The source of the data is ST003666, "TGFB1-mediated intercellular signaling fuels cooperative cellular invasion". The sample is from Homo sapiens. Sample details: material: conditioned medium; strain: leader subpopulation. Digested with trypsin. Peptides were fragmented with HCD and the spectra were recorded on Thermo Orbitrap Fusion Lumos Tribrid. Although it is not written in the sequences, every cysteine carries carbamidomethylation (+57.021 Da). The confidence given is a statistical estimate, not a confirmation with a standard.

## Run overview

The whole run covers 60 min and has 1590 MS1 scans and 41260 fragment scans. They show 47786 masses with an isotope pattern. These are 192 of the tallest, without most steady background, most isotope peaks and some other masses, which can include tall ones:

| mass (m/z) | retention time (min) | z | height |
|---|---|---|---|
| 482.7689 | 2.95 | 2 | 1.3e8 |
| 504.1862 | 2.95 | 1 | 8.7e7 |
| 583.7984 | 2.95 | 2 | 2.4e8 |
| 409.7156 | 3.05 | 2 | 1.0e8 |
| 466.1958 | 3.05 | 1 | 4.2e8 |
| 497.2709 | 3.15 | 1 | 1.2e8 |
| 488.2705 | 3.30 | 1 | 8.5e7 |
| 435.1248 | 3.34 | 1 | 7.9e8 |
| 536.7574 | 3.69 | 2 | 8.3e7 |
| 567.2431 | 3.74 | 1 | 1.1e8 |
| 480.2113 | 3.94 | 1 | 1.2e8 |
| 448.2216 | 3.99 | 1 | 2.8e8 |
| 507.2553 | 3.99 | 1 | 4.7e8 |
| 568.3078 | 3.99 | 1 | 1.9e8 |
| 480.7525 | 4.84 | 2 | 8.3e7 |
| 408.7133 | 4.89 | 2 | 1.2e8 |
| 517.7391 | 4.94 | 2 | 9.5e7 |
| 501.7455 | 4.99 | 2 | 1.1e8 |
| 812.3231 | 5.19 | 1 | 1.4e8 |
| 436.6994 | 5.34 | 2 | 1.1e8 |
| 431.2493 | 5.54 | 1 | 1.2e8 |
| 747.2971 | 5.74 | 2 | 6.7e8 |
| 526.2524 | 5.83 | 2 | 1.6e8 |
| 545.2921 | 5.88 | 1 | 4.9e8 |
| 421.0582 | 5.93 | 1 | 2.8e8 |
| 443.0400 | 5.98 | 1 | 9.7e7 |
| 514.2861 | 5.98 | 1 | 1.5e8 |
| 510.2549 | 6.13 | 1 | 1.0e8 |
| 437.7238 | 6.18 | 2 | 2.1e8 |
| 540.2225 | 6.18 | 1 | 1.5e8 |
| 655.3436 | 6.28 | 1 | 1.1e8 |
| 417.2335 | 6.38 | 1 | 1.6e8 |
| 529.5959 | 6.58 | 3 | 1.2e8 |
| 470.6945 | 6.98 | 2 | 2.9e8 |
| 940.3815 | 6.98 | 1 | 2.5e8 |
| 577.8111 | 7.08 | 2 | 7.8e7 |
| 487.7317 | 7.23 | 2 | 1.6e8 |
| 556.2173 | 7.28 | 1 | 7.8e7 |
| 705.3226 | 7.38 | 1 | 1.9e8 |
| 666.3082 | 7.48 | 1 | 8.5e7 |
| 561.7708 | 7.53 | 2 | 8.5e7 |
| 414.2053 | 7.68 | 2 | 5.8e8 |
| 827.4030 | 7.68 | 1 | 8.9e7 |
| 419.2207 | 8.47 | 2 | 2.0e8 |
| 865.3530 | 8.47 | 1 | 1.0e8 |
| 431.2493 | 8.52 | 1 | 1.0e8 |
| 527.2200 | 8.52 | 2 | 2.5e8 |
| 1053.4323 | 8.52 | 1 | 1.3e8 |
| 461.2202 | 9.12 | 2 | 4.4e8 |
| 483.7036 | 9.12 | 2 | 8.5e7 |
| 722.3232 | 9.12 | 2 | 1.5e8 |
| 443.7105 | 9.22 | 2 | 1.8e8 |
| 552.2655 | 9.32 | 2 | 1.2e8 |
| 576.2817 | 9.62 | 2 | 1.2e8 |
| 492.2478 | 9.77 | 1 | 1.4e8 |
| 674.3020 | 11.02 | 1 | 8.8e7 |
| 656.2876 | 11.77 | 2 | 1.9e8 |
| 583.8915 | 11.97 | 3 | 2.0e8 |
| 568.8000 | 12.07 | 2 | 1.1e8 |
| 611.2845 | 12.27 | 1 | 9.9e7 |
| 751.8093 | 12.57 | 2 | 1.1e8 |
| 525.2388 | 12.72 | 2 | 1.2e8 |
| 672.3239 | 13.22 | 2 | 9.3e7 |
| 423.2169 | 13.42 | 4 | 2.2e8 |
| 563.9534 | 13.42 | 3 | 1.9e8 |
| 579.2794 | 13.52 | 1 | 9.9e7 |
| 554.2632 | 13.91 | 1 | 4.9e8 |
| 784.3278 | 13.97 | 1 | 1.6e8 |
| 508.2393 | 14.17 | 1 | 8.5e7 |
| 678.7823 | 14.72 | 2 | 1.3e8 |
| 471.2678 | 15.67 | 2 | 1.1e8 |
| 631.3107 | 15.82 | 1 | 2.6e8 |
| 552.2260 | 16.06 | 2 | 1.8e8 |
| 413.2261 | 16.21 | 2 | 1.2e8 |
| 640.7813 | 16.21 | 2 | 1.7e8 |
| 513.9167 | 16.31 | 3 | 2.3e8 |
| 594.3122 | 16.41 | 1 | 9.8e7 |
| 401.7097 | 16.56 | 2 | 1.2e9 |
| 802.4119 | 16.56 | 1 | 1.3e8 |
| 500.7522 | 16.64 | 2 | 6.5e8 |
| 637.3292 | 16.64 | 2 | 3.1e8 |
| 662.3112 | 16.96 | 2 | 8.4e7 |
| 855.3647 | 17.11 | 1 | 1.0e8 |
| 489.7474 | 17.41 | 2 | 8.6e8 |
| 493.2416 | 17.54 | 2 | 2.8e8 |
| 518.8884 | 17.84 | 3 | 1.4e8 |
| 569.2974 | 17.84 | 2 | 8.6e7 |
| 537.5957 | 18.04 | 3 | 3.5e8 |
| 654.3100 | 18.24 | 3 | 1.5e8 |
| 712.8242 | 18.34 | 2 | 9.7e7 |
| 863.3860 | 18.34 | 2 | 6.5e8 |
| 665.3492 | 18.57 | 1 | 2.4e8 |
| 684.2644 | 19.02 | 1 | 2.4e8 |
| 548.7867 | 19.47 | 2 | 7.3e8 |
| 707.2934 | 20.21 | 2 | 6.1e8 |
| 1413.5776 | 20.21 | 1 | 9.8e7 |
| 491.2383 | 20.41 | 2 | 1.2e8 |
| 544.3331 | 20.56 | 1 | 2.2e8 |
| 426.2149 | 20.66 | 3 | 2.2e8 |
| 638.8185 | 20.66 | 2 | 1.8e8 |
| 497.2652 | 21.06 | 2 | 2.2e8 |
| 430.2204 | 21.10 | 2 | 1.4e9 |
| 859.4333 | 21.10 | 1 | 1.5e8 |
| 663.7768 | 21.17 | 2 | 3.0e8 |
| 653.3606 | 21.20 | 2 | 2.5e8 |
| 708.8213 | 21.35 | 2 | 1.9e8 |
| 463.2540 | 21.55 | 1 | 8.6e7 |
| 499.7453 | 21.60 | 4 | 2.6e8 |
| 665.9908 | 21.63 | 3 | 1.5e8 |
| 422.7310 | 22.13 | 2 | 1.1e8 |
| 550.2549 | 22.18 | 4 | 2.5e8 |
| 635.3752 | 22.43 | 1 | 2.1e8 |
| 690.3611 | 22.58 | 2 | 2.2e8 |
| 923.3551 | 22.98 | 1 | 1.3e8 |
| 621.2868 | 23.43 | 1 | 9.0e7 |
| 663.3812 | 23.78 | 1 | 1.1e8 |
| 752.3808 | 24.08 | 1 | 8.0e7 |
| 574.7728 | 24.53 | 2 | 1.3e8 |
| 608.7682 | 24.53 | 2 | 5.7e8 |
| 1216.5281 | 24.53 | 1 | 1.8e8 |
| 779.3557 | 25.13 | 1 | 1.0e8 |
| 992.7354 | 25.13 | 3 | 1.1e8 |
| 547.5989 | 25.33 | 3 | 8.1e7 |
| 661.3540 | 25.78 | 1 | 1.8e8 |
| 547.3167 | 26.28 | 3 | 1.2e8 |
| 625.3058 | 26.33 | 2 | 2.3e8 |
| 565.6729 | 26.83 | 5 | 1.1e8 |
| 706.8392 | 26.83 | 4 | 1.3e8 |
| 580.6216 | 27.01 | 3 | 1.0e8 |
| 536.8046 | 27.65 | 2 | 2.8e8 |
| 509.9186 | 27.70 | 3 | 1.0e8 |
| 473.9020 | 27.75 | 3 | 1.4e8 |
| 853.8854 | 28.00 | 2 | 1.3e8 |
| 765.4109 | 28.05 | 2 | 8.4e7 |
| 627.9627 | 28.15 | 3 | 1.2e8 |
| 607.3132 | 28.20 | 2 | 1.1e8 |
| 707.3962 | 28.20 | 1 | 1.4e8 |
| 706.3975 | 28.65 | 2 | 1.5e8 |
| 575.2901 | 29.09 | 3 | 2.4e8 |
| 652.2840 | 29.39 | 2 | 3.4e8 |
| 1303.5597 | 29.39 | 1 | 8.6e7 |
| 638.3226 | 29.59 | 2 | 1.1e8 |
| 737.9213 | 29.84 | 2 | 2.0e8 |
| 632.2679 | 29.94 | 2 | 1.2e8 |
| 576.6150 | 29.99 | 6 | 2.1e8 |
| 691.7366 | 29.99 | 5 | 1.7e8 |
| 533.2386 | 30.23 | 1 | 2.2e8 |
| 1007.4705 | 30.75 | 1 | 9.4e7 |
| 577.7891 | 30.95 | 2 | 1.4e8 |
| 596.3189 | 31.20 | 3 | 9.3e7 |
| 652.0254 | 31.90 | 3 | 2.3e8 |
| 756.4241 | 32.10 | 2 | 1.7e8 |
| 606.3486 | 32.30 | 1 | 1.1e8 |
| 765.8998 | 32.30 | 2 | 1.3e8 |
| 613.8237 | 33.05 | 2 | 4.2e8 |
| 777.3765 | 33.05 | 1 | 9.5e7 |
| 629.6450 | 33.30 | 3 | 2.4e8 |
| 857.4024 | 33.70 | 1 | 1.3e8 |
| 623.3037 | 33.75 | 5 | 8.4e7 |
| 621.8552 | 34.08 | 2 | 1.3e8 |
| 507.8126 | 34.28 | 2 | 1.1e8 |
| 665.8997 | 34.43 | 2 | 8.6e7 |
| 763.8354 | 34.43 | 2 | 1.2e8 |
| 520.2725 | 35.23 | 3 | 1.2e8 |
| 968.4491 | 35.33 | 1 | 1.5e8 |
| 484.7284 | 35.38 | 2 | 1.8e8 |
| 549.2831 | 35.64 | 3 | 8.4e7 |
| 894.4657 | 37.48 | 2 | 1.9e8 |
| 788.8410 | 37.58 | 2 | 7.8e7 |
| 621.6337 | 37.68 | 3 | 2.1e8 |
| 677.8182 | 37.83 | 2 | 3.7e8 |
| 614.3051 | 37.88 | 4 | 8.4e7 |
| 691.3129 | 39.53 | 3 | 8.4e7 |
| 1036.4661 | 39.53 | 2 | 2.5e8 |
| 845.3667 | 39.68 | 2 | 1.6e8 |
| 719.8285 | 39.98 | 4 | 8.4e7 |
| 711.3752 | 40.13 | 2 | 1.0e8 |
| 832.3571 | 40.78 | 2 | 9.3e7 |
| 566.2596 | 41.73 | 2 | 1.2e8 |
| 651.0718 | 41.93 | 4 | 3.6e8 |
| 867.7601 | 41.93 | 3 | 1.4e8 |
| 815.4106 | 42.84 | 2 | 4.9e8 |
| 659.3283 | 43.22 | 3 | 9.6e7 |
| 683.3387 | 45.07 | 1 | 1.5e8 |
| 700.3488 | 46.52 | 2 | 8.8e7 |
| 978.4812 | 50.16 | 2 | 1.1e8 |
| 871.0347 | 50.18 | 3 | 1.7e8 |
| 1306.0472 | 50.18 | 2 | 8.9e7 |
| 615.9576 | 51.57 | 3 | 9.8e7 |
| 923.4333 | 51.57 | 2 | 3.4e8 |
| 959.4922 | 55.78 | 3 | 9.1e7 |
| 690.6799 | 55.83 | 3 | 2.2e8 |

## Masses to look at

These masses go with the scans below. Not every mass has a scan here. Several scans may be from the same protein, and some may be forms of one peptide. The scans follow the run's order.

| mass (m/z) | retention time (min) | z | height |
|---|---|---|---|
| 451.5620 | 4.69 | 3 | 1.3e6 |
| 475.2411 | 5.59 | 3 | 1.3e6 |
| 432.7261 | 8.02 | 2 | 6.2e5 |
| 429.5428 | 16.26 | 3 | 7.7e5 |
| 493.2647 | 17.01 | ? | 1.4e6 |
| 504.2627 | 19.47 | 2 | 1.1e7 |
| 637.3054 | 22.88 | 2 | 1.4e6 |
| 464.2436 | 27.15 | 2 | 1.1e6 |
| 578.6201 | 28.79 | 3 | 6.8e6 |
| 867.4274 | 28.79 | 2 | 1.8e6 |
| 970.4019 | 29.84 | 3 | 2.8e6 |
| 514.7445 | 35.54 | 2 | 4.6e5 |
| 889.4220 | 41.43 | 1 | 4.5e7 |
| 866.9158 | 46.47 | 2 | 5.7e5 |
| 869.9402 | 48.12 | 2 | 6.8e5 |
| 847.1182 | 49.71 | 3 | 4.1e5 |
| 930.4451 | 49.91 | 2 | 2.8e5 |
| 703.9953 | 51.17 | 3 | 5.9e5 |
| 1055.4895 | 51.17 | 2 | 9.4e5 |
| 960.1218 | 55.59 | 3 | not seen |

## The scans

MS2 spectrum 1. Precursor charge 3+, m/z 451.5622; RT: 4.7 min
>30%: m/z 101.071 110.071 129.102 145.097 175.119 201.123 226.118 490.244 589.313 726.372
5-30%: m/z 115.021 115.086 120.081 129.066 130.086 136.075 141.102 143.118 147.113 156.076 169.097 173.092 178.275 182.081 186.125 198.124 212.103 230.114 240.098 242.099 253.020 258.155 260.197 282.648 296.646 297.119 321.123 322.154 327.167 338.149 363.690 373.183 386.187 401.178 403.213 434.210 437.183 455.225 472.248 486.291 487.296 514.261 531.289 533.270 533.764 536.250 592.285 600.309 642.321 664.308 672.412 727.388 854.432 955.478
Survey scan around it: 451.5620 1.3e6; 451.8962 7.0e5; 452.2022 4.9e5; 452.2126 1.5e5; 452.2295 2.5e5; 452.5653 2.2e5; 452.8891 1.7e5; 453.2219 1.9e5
Candidate: TAPQTQHVSPMR
Match probability: 0.99
Ions assigned:
  101.071 imm(Q)
  110.071 imm(H)
  141.102 AP-CO internal
  145.097 a_2+
  169.097 AP internal
  173.092 b_2+
  175.119 y_1+
  198.124 PQ-CO internal
  212.103 QT-H2O internal
  226.118 PQ internal
  230.114 QT internal
  327.167 PQT internal
  363.690 y_6++
  386.187 y_3-NH3+
  403.213 y_3+
  455.225 PQTQ internal
  490.244 y_4+
  533.270 y_9-H2O++
  533.764 y_9-NH3++
  589.313 y_5+
  592.285 PQTQH internal
  726.372 y_6+
  854.432 y_7+
  955.478 y_8+

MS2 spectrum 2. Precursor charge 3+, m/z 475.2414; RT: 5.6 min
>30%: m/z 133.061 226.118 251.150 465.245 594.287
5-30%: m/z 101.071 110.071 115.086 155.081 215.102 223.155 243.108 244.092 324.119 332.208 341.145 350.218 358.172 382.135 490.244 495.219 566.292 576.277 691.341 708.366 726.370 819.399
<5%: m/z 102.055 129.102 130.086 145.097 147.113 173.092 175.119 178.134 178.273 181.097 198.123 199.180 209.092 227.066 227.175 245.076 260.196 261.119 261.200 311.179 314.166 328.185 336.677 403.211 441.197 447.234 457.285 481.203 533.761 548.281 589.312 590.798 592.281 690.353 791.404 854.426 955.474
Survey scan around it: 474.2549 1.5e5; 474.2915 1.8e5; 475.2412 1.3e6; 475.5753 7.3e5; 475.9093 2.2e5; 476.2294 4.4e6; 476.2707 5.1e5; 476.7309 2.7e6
Relative to scan 1, this peptide measures about 71.04 Da heavier. Shared peaks include scan 1's y_1+, y_3+, y_4+, y_5+, y_6+, y_7+ and y_8+.
Candidate: ATAPQTQHVSPMR
Match probability: 0.99
Ions assigned:
  101.071 imm(Q)
  110.071 imm(H)
  145.097 a_2+
  155.081 b_2-H2O+
  173.092 b_2+
  175.119 y_1+
  226.118 b_3-H2O+
  403.211 y_3+
  490.244 y_4+
  533.761 y_9-NH3++
  589.312 y_5+
  590.798 y_10++
  708.366 y_6-H2O+
  726.370 y_6+
  854.426 y_7+
  955.474 y_8+

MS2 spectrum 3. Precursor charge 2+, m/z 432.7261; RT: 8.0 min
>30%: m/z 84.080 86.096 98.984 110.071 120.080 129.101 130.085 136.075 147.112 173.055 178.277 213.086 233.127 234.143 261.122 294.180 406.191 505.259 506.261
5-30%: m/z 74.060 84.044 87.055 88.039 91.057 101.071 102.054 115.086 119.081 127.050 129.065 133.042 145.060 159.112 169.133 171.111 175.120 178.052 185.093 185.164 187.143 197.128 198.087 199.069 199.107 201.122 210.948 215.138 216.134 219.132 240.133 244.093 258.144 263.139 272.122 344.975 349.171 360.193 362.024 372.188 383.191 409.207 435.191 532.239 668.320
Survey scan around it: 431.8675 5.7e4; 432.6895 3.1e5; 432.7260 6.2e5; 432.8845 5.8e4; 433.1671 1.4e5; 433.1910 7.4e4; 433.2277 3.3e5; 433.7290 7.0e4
Candidate: VPYVGDSK
Match probability: 0.99
Ions assigned:
  84.080 imm(K-NH3)
  88.039 imm(D)
  129.101 y_1-H2O+
  130.085 y_1-NH3+
  136.075 imm(Y)
  147.112 y_1+
  169.133 a_2+
  197.128 b_2+
  216.134 y_2-H2O+
  234.143 y_2+
  272.122 VGD internal
  349.171 y_3+
  360.193 b_3+
  383.191 y_7++
  406.191 y_4+
  505.259 y_5+
  532.239 PYVGD internal
  668.320 y_6+

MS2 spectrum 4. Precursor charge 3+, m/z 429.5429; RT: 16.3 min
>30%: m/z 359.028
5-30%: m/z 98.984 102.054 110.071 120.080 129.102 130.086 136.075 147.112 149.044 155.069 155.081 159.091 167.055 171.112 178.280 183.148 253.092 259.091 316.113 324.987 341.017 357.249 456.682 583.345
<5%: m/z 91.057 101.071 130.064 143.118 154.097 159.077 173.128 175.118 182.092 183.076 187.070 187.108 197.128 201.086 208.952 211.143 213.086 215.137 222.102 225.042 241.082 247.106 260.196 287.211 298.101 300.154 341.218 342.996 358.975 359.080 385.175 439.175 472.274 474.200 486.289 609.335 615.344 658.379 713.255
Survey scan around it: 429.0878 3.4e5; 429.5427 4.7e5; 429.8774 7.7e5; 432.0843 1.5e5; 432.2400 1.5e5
Candidate: QAEYWHDPIK
Match probability: 0.99
Ions assigned:
  101.071 a_1+
  102.054 imm(E)
  110.071 imm(H)
  129.102 y_1-H2O+
  130.086 y_1-NH3+
  136.075 imm(Y)
  147.112 y_1+
  159.091 imm(W)
  182.092 b_2-H2O+
  183.076 b_2-NH3+
  260.196 y_2+
  357.249 y_3+
  456.682 b_7-H2O++
  472.274 y_4+
  474.200 b_4-H2O+
  609.335 y_5+

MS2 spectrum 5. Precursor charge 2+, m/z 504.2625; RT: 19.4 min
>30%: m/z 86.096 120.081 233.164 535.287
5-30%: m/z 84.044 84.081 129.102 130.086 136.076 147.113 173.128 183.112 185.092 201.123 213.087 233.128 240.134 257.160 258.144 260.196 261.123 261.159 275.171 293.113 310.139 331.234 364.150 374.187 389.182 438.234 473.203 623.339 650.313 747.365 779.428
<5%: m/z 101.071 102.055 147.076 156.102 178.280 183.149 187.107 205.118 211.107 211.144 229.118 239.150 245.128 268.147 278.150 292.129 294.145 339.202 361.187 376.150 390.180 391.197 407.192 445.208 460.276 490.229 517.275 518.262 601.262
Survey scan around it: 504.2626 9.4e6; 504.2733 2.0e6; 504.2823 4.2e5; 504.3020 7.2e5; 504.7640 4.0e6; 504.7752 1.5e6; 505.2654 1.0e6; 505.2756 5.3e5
Candidate: FLPDPYQK
Match probability: 0.99
Ions assigned:
  84.044 imm(Q-NH3)
  84.081 imm(K-NH3)
  86.096 imm(L/I)
  101.071 imm(Q)
  120.081 imm(F)
  129.102 y_1-H2O+
  130.086 y_1-NH3+
  136.076 imm(Y)
  147.113 y_1+
  183.149 LP-CO internal
  185.092 PD-CO internal
  211.144 LP internal
  213.087 PD internal
  233.128 PY-CO internal
  233.164 a_2+
  257.160 y_2-H2O+
  258.144 y_2-NH3+
  261.123 PY internal
  261.159 b_2+
  268.147 y_4++
  275.171 y_2+
  292.129 YQ internal
  310.139 PDP internal
  374.187 y_6++
  376.150 DPY internal
  389.182 PYQ internal
  438.234 y_3+
  473.203 PDPY internal
  517.275 y_4-H2O+
  518.262 y_4-NH3+
  535.287 y_4+
  601.262 PDPYQ internal
  650.313 y_5+
  747.365 y_6+

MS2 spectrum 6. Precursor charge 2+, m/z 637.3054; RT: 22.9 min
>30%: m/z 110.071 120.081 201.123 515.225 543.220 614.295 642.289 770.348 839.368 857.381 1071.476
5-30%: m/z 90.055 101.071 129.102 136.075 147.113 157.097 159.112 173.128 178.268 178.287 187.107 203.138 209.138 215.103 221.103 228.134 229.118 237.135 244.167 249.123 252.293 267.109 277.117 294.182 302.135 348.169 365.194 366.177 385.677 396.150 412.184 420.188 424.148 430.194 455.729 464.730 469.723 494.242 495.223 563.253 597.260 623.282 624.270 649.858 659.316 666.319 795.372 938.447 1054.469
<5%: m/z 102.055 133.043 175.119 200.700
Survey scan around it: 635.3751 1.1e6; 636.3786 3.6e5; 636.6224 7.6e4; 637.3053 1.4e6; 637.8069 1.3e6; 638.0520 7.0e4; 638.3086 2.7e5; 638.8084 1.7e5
Candidate: FEEHVQSVDIA
Match probability: 0.99
Ions assigned:
  90.055 y_1+
  101.071 imm(Q)
  102.055 imm(E)
  110.071 imm(H)
  120.081 imm(F)
  159.112 SV-CO internal
  187.107 SV internal
  201.123 DI-CO internal
  203.138 y_2+
  209.138 HV-CO internal
  215.103 VD internal
  228.134 VQ internal
  229.118 DI internal
  237.135 HV internal
  249.123 a_2+
  267.109 EH internal
  277.117 b_2+
  302.135 SVD internal
  348.169 EHV-H2O internal
  365.194 HVQ internal
  366.177 EHV internal
  385.677 b_6++
  396.150 EEH internal
  420.188 b_7-H2O++
  430.194 QSVD internal
  469.723 b_8-H2O++
  495.223 EEHV internal
  515.225 a_4+
  543.220 b_4+
  614.295 a_5+
  642.289 b_5+
  770.348 b_6+
  839.368 b_7-H2O+
  857.381 b_7+
  1071.476 b_9+

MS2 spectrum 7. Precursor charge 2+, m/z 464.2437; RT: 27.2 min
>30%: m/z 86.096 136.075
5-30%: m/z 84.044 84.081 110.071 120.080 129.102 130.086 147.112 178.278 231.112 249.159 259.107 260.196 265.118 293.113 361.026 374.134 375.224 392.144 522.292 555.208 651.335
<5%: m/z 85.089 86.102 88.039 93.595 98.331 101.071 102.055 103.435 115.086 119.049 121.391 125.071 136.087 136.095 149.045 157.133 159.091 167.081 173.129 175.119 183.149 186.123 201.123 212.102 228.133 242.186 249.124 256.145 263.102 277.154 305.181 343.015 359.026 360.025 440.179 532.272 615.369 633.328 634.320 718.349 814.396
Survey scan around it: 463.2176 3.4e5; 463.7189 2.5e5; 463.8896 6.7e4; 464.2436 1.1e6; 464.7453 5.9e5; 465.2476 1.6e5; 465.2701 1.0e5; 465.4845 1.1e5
Candidate: LYEFDIK
Match probability: 0.99
Ions assigned:
  84.044 imm(E-H2O)
  84.081 imm(K-NH3)
  86.096 imm(L/I)
  88.039 imm(D)
  102.055 imm(E)
  120.080 imm(F)
  129.102 y_1-H2O+
  130.086 y_1-NH3+
  136.075 imm(Y)
  147.112 y_1+
  242.186 y_2-H2O+
  249.159 a_2+
  260.196 y_2+
  263.102 FD internal
  265.118 YE-CO internal
  277.154 b_2+
  293.113 YE internal
  374.134 EFD-H2O internal
  375.224 y_3+
  392.144 EFD internal
  440.179 YEF internal
  522.292 y_4+
  555.208 YEFD internal
  633.328 y_5-H2O+
  651.335 y_5+
  814.396 y_6+

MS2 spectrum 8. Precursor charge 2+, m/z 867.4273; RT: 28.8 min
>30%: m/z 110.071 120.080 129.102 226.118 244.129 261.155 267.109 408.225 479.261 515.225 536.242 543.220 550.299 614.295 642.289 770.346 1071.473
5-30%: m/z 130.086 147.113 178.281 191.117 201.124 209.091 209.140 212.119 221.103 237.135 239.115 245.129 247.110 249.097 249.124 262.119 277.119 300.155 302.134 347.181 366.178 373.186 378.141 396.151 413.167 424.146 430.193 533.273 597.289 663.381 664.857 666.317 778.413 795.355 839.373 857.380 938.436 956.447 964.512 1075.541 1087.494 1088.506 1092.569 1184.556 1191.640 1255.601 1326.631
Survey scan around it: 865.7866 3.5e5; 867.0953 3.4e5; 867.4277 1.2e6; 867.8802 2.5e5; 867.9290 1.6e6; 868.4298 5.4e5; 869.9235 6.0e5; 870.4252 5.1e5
Compared with scan 6, the neutral mass is about 460.24 Da heavier. The peaks in common include scan 6's b_2+, b_4+, b_5+, b_6+, b_7+ and b_9+. Shifted by that mass: scan 6's y_1+ to 550.299 (y_5+ here), y_2+ to 663.381 (y_6+ here).
Candidate: FEEHVQSVDIAAFNK
Match probability: 0.99
Ions assigned:
  110.071 imm(H)
  120.080 imm(F)
  129.102 y_1-H2O+
  130.086 y_1-NH3+
  147.113 y_1+
  209.140 HV-CO internal
  237.135 HV internal
  239.115 EH-CO internal
  244.129 y_2-NH3+
  249.097 EH-H2O internal
  249.124 a_2+
  261.155 y_2+
  262.119 FN internal
  267.109 EH internal
  277.119 b_2+
  300.155 DIA internal
  302.134 SVD internal
  366.178 EHV internal
  378.141 EEH-H2O internal
  396.151 EEH internal
  408.225 y_3+
  430.193 QSVD internal
  479.261 y_4+
  515.225 a_4+
  533.273 y_5-NH3+
  536.242 b_9++
  543.220 b_4+
  550.299 y_5+
  614.295 a_5+
  642.289 b_5+
  663.381 y_6+
  664.857 y_12++
  770.346 b_6+
  778.413 y_7+
  839.373 b_7-H2O+
  857.380 b_7+
  938.436 b_8-H2O+
  956.447 b_8+
  964.512 y_9+
  1071.473 b_9+
  1075.541 y_10-NH3+
  1092.569 y_10+
  1184.556 b_10+
  1191.640 y_11+
  1255.601 b_11+
  1326.631 b_12+

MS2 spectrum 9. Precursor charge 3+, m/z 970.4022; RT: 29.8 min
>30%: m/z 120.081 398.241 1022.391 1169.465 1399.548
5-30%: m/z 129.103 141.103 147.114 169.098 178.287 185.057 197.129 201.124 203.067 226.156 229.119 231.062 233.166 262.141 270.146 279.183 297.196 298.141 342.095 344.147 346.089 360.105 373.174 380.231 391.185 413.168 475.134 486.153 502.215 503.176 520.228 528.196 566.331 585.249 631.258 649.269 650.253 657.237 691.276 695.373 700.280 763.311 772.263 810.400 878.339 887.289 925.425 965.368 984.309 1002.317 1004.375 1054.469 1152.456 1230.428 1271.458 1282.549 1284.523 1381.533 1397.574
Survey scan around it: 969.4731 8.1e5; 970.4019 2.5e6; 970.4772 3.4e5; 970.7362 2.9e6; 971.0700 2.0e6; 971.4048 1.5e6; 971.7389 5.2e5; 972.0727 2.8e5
Candidate: KPATPAEDDEDDDIDLFGSDNEEEDK
Match probability: 0.99
Ions assigned:
  120.081 imm(F)
  129.103 y_1-H2O+
  141.103 PA-CO internal
  147.114 y_1+
  169.098 PA internal
  185.057 SD-H2O internal
  201.124 DI-CO internal
  203.067 SD internal
  226.156 b_2+
  229.119 DI internal
  231.062 DD internal
  262.141 y_2+
  270.146 PAT internal
  279.183 b_3-H2O+
  297.196 b_3+
  298.141 PAE internal
  342.095 EDD-H2O internal
  344.147 DDI internal
  346.089 DDD internal
  360.105 EDD internal
  373.174 y_3-H2O+
  380.231 b_4-H2O+
  391.185 y_3+
  398.241 b_4+
  413.168 PAED internal
  475.134 DDED internal
  502.215 y_4-H2O+
  520.228 y_4+
  528.196 PAEDD internal
  566.331 b_6+
  585.249 b_11++
  631.258 y_5-H2O+
  649.269 y_5+
  657.237 PAEDDE internal
  691.276 b_13-H2O++
  695.373 b_7+
  700.280 b_13++
  763.311 y_6+
  810.400 b_8+
  878.339 y_7+
  925.425 b_9+
  965.368 y_8+
  1004.375 y_9-H2O+
  1022.391 y_9+
  1054.469 b_10+
  1152.456 b_11-NH3+
  1169.465 y_10+
  1282.549 y_11+
  1284.523 b_12+
  1381.533 b_13-H2O+
  1397.574 y_12+
  1399.548 b_13+

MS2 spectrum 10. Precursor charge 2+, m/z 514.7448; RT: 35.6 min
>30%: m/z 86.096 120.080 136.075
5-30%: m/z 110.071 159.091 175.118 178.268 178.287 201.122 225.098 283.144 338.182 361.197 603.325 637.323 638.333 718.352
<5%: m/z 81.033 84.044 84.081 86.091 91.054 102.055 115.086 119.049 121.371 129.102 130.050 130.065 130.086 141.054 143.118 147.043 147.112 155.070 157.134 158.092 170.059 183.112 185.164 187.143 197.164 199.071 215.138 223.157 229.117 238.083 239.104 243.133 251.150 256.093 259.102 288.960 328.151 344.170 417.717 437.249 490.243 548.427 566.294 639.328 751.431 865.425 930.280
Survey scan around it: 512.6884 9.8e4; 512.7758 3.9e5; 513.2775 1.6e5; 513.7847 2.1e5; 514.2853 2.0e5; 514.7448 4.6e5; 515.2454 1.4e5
Candidate: YFDIEWR
Match probability: 0.99
Ions assigned:
  84.044 imm(E-H2O)
  86.096 imm(L/I)
  102.055 imm(E)
  120.080 imm(F)
  136.075 imm(Y)
  158.092 y_1-NH3+
  159.091 imm(W)
  175.118 y_1+
  201.122 DI-CO internal
  215.138 IE-CO internal
  229.117 DI internal
  243.133 IE internal
  283.144 a_2+
  344.170 y_2-NH3+
  361.197 y_2+
  490.243 y_3+
  603.325 y_4+
  718.352 y_5+
  865.425 y_6+

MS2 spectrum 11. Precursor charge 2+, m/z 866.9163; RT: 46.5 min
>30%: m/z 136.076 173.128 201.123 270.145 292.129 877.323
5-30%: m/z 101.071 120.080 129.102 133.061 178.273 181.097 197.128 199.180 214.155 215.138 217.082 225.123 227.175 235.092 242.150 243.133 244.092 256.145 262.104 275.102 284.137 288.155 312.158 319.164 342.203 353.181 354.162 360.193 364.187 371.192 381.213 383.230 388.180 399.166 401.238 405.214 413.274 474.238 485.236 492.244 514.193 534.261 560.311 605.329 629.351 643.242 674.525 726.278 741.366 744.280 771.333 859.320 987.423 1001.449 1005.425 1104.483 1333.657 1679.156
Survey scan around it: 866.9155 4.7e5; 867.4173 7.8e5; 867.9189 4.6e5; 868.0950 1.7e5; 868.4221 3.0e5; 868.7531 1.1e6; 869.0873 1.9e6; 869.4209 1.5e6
Candidate: SSILLDVKPWDDETD
Match probability: 0.90
Ions assigned:
  217.082 y_2-H2O+
  235.092 y_2+
  270.145 b_3-H2O+
  288.155 b_3+
  342.203 LLD internal
  383.230 b_4-H2O+
  399.166 PWD internal
  401.238 b_4+
  514.193 PWDD internal
  629.351 b_6+
  741.366 b_13-NH3++
  744.280 PWDDET internal
  859.320 y_7-H2O+
  877.323 y_7+
  1005.425 y_8+
  1104.483 y_9+

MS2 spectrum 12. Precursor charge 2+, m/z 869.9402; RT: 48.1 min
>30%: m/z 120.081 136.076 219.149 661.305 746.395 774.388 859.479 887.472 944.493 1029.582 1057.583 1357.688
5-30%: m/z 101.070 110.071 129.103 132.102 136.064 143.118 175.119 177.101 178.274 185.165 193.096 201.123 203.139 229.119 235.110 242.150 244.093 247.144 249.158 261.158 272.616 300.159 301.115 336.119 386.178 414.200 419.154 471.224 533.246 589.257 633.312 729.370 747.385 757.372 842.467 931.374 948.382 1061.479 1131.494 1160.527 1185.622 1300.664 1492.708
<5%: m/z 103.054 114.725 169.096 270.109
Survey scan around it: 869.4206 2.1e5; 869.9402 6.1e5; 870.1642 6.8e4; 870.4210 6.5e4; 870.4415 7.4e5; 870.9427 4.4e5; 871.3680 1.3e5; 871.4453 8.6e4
Candidate: RNDFQLIGIQDGYLS
Match probability: 0.99
Ions assigned:
  101.070 imm(Q)
  120.081 imm(F)
  136.076 imm(Y)
  201.123 y_2-H2O+
  242.150 QL internal
  244.093 QD internal
  301.115 QDG internal
  336.119 DGY internal
  386.178 b_3+
  414.200 GIQD internal
  533.246 b_4+
  633.312 a_5+
  661.305 b_5+
  746.395 a_6+
  774.388 b_6+
  859.479 a_7+
  887.472 b_7+
  944.493 b_8+
  1029.582 a_9+
  1057.583 b_9+
  1300.664 b_11+
  1357.688 b_12+

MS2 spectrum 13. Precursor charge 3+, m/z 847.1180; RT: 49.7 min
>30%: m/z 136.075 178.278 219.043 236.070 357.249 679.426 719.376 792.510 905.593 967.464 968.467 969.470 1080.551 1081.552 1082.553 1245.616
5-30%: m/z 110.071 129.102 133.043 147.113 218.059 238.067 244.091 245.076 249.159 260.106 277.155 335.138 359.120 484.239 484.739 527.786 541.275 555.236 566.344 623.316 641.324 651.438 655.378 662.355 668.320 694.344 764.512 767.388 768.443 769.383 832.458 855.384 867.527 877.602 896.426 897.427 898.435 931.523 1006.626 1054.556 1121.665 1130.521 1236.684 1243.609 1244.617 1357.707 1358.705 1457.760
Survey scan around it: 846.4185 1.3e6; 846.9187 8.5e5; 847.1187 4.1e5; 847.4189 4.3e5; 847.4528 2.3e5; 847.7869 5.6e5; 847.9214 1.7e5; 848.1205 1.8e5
Candidate: RPNVVLLLTDDQDEVLGGM[Oxidation]TPLK
Match probability: 0.99
Ions assigned:
  129.102 y_1-H2O+
  147.113 y_1+
  357.249 y_3+
  359.120 DDQ internal
  566.344 b_5+
  655.378 y_7-CH4SO+
  662.355 y_6+
  679.426 b_6+
  719.376 y_7+
  764.512 a_7+
  792.510 b_7+
  832.458 y_8+
  867.527 y_9-CH4SO+
  877.602 a_8+
  905.593 b_8+
  931.523 y_9+
  1121.665 b_10+
  1236.684 b_11+

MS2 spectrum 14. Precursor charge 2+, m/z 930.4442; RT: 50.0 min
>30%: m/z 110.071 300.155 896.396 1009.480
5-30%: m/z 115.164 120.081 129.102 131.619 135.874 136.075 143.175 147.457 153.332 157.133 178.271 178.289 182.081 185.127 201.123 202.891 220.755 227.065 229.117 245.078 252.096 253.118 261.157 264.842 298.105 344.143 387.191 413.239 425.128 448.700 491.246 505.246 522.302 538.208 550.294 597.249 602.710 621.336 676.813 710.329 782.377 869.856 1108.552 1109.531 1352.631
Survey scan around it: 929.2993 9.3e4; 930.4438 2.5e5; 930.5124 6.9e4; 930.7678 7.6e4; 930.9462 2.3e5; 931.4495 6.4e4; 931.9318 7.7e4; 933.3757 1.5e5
Candidate: ADIIHACDIVEDAAIAY
Match probability: 0.99
Ions assigned:
  110.071 imm(H)
  136.075 imm(Y)
  157.133 AI-CO internal
  182.081 y_1+
  185.127 AI internal
  201.123 DI-CO internal
  227.065 ED-H2O internal
  229.117 DI internal
  245.078 ED internal
  253.118 y_2+
  300.155 b_3+
  344.143 VED internal
  413.239 b_4+
  448.700 b_8++
  505.246 b_9++
  522.302 a_5+
  550.294 b_5+
  621.336 b_6+
  676.813 b_12++
  896.396 b_8+
  1009.480 b_9+
  1108.552 b_10+
  1352.631 b_12+

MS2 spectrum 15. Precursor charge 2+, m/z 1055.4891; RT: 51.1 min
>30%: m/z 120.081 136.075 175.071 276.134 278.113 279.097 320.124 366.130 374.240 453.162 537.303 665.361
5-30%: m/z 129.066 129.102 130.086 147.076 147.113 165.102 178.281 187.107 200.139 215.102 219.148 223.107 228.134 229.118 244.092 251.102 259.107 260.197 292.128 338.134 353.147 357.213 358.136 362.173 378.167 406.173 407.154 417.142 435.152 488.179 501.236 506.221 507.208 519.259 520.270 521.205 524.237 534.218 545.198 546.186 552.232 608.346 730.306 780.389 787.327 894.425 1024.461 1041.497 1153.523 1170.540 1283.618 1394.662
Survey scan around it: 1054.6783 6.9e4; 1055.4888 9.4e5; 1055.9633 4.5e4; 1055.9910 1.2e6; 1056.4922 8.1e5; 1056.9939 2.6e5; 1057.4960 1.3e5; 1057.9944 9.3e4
Candidate: SSYDVFQLEFNDGAYNIK
Match probability: 0.99
Ions assigned:
  120.081 imm(F)
  129.066 GA internal
  129.102 y_1-H2O+
  130.086 y_1-NH3+
  136.075 imm(Y)
  147.076 a_2+
  147.113 y_1+
  175.071 b_2+
  187.107 DV-CO internal
  200.139 NI-CO internal
  215.102 DV internal
  223.107 SY-CO internal
  228.134 NI internal
  244.092 DGA internal
  251.102 SY internal
  260.197 y_2+
  276.134 FQ internal
  278.113 YN internal
  279.097 YD internal
  292.128 GAY internal
  320.124 b_3-H2O+
  338.134 b_3+
  357.213 y_3-NH3+
  358.136 NDGA internal
  362.173 DVF internal
  366.130 SYD internal
  374.240 y_3+
  378.167 YDV internal
  406.173 GAYN internal
  407.154 DGAY internal
  435.152 b_4-H2O+
  453.162 b_4+
  524.237 a_5+
  534.218 b_5-H2O+
  537.303 y_4+
  552.232 b_5+
  665.361 y_6+
  780.389 y_7+
  894.425 y_8+
  1041.497 y_9+
  1153.523 y_10-NH3+
  1170.540 y_10+
  1283.618 y_11+
  1394.662 y_12-NH3+

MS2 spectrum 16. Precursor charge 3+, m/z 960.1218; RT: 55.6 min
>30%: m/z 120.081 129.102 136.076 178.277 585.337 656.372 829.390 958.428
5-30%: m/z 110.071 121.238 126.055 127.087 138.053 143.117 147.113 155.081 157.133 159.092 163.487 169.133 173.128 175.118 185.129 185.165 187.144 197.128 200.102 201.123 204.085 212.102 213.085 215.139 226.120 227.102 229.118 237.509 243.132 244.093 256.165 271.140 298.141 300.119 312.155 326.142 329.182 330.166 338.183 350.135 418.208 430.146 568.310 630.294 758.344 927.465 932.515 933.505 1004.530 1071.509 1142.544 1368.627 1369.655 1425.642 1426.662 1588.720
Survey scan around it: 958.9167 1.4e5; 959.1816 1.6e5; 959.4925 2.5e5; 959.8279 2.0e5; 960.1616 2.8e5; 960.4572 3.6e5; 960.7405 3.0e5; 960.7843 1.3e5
Candidate: AAQFFVESPDVVYGPEAIEAQYEYR
Match probability: 0.99
Ions assigned:
  120.081 imm(F)
  136.076 imm(Y)
  175.118 y_1+
  271.140 b_3+
  298.141 PEA internal
  300.119 SPD internal
  312.155 PDV internal
  338.183 y_2+
  418.208 b_4+
  630.294 y_4+
  758.344 y_5+
  829.390 y_6+
  958.428 y_7+
  1071.509 y_8+
  1142.544 y_9+
  1368.627 y_11+
  1425.642 y_12+
  1588.720 y_13+

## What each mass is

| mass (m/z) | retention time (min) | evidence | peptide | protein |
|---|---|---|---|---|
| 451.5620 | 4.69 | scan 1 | TAPQTQHVSPMR | EEF1D |
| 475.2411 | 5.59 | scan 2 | ATAPQTQHVSPMR | EEF1D |
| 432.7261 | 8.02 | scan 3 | VPYVGDSK | ISYNA1 |
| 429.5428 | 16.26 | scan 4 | QAEYWHDPIK | PPT1 |
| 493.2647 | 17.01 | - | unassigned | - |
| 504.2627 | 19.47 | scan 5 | FLPDPYQK | PSAP |
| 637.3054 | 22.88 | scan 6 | FEEHVQSVDIA | EEF1D |
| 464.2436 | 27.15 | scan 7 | LYEFDIK | GNS |
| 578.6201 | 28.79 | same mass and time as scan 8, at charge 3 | FEEHVQSVDIAAFNK | EEF1D |
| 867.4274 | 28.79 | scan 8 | FEEHVQSVDIAAFNK | EEF1D |
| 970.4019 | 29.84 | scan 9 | KPATPAEDDEDDDIDLFGSDNEEEDK | EEF1D |
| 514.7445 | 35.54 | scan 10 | YFDIEWR | FSCN1 |
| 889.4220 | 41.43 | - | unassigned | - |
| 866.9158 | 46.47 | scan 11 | SSILLDVKPWDDETD | EEF1D (or a close relative) |
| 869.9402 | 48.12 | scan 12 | RNDFQLIGIQDGYLS | EIF5A (or a close relative) |
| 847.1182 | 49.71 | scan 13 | RPNVVLLLTDDQDEVLGGM[Oxidation]TPLK | GNS |
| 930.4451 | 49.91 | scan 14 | ADIIHACDIVEDAAIAY | FARSB |
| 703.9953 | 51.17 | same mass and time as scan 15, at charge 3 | SSYDVFQLEFNDGAYNIK | FSCN1 |
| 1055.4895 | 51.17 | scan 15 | SSYDVFQLEFNDGAYNIK | FSCN1 |
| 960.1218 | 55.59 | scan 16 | AAQFFVESPDVVYGPEAIEAQYEYR | ISYNA1 |

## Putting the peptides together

- Scans 1, 2, 6, 8, 9 and 11: 6 peptides of Elongation factor 1-delta (EEF1D, P29692). These scans cover residues 124-136, 144-169, 196-210 and 266-280 of its 281 residues. 1 of the peptides could also come from a close relative.
- Scans 3 and 16: 2 peptides of Inositol-3-phosphate synthase 1 (ISYNA1, Q9NPH2). These scans cover residues 4-28 and 386-393 of its 558 residues.
- Scans 7 and 13: 2 peptides of N-acetylglucosamine-6-sulfatase (GNS, P15586). These scans cover residues 46-68 and 343-349 of its 552 residues.
- Scans 10 and 15: 2 peptides of Fascin (FSCN1, Q16658). These scans cover residues 335-341 and 409-426 of its 493 residues.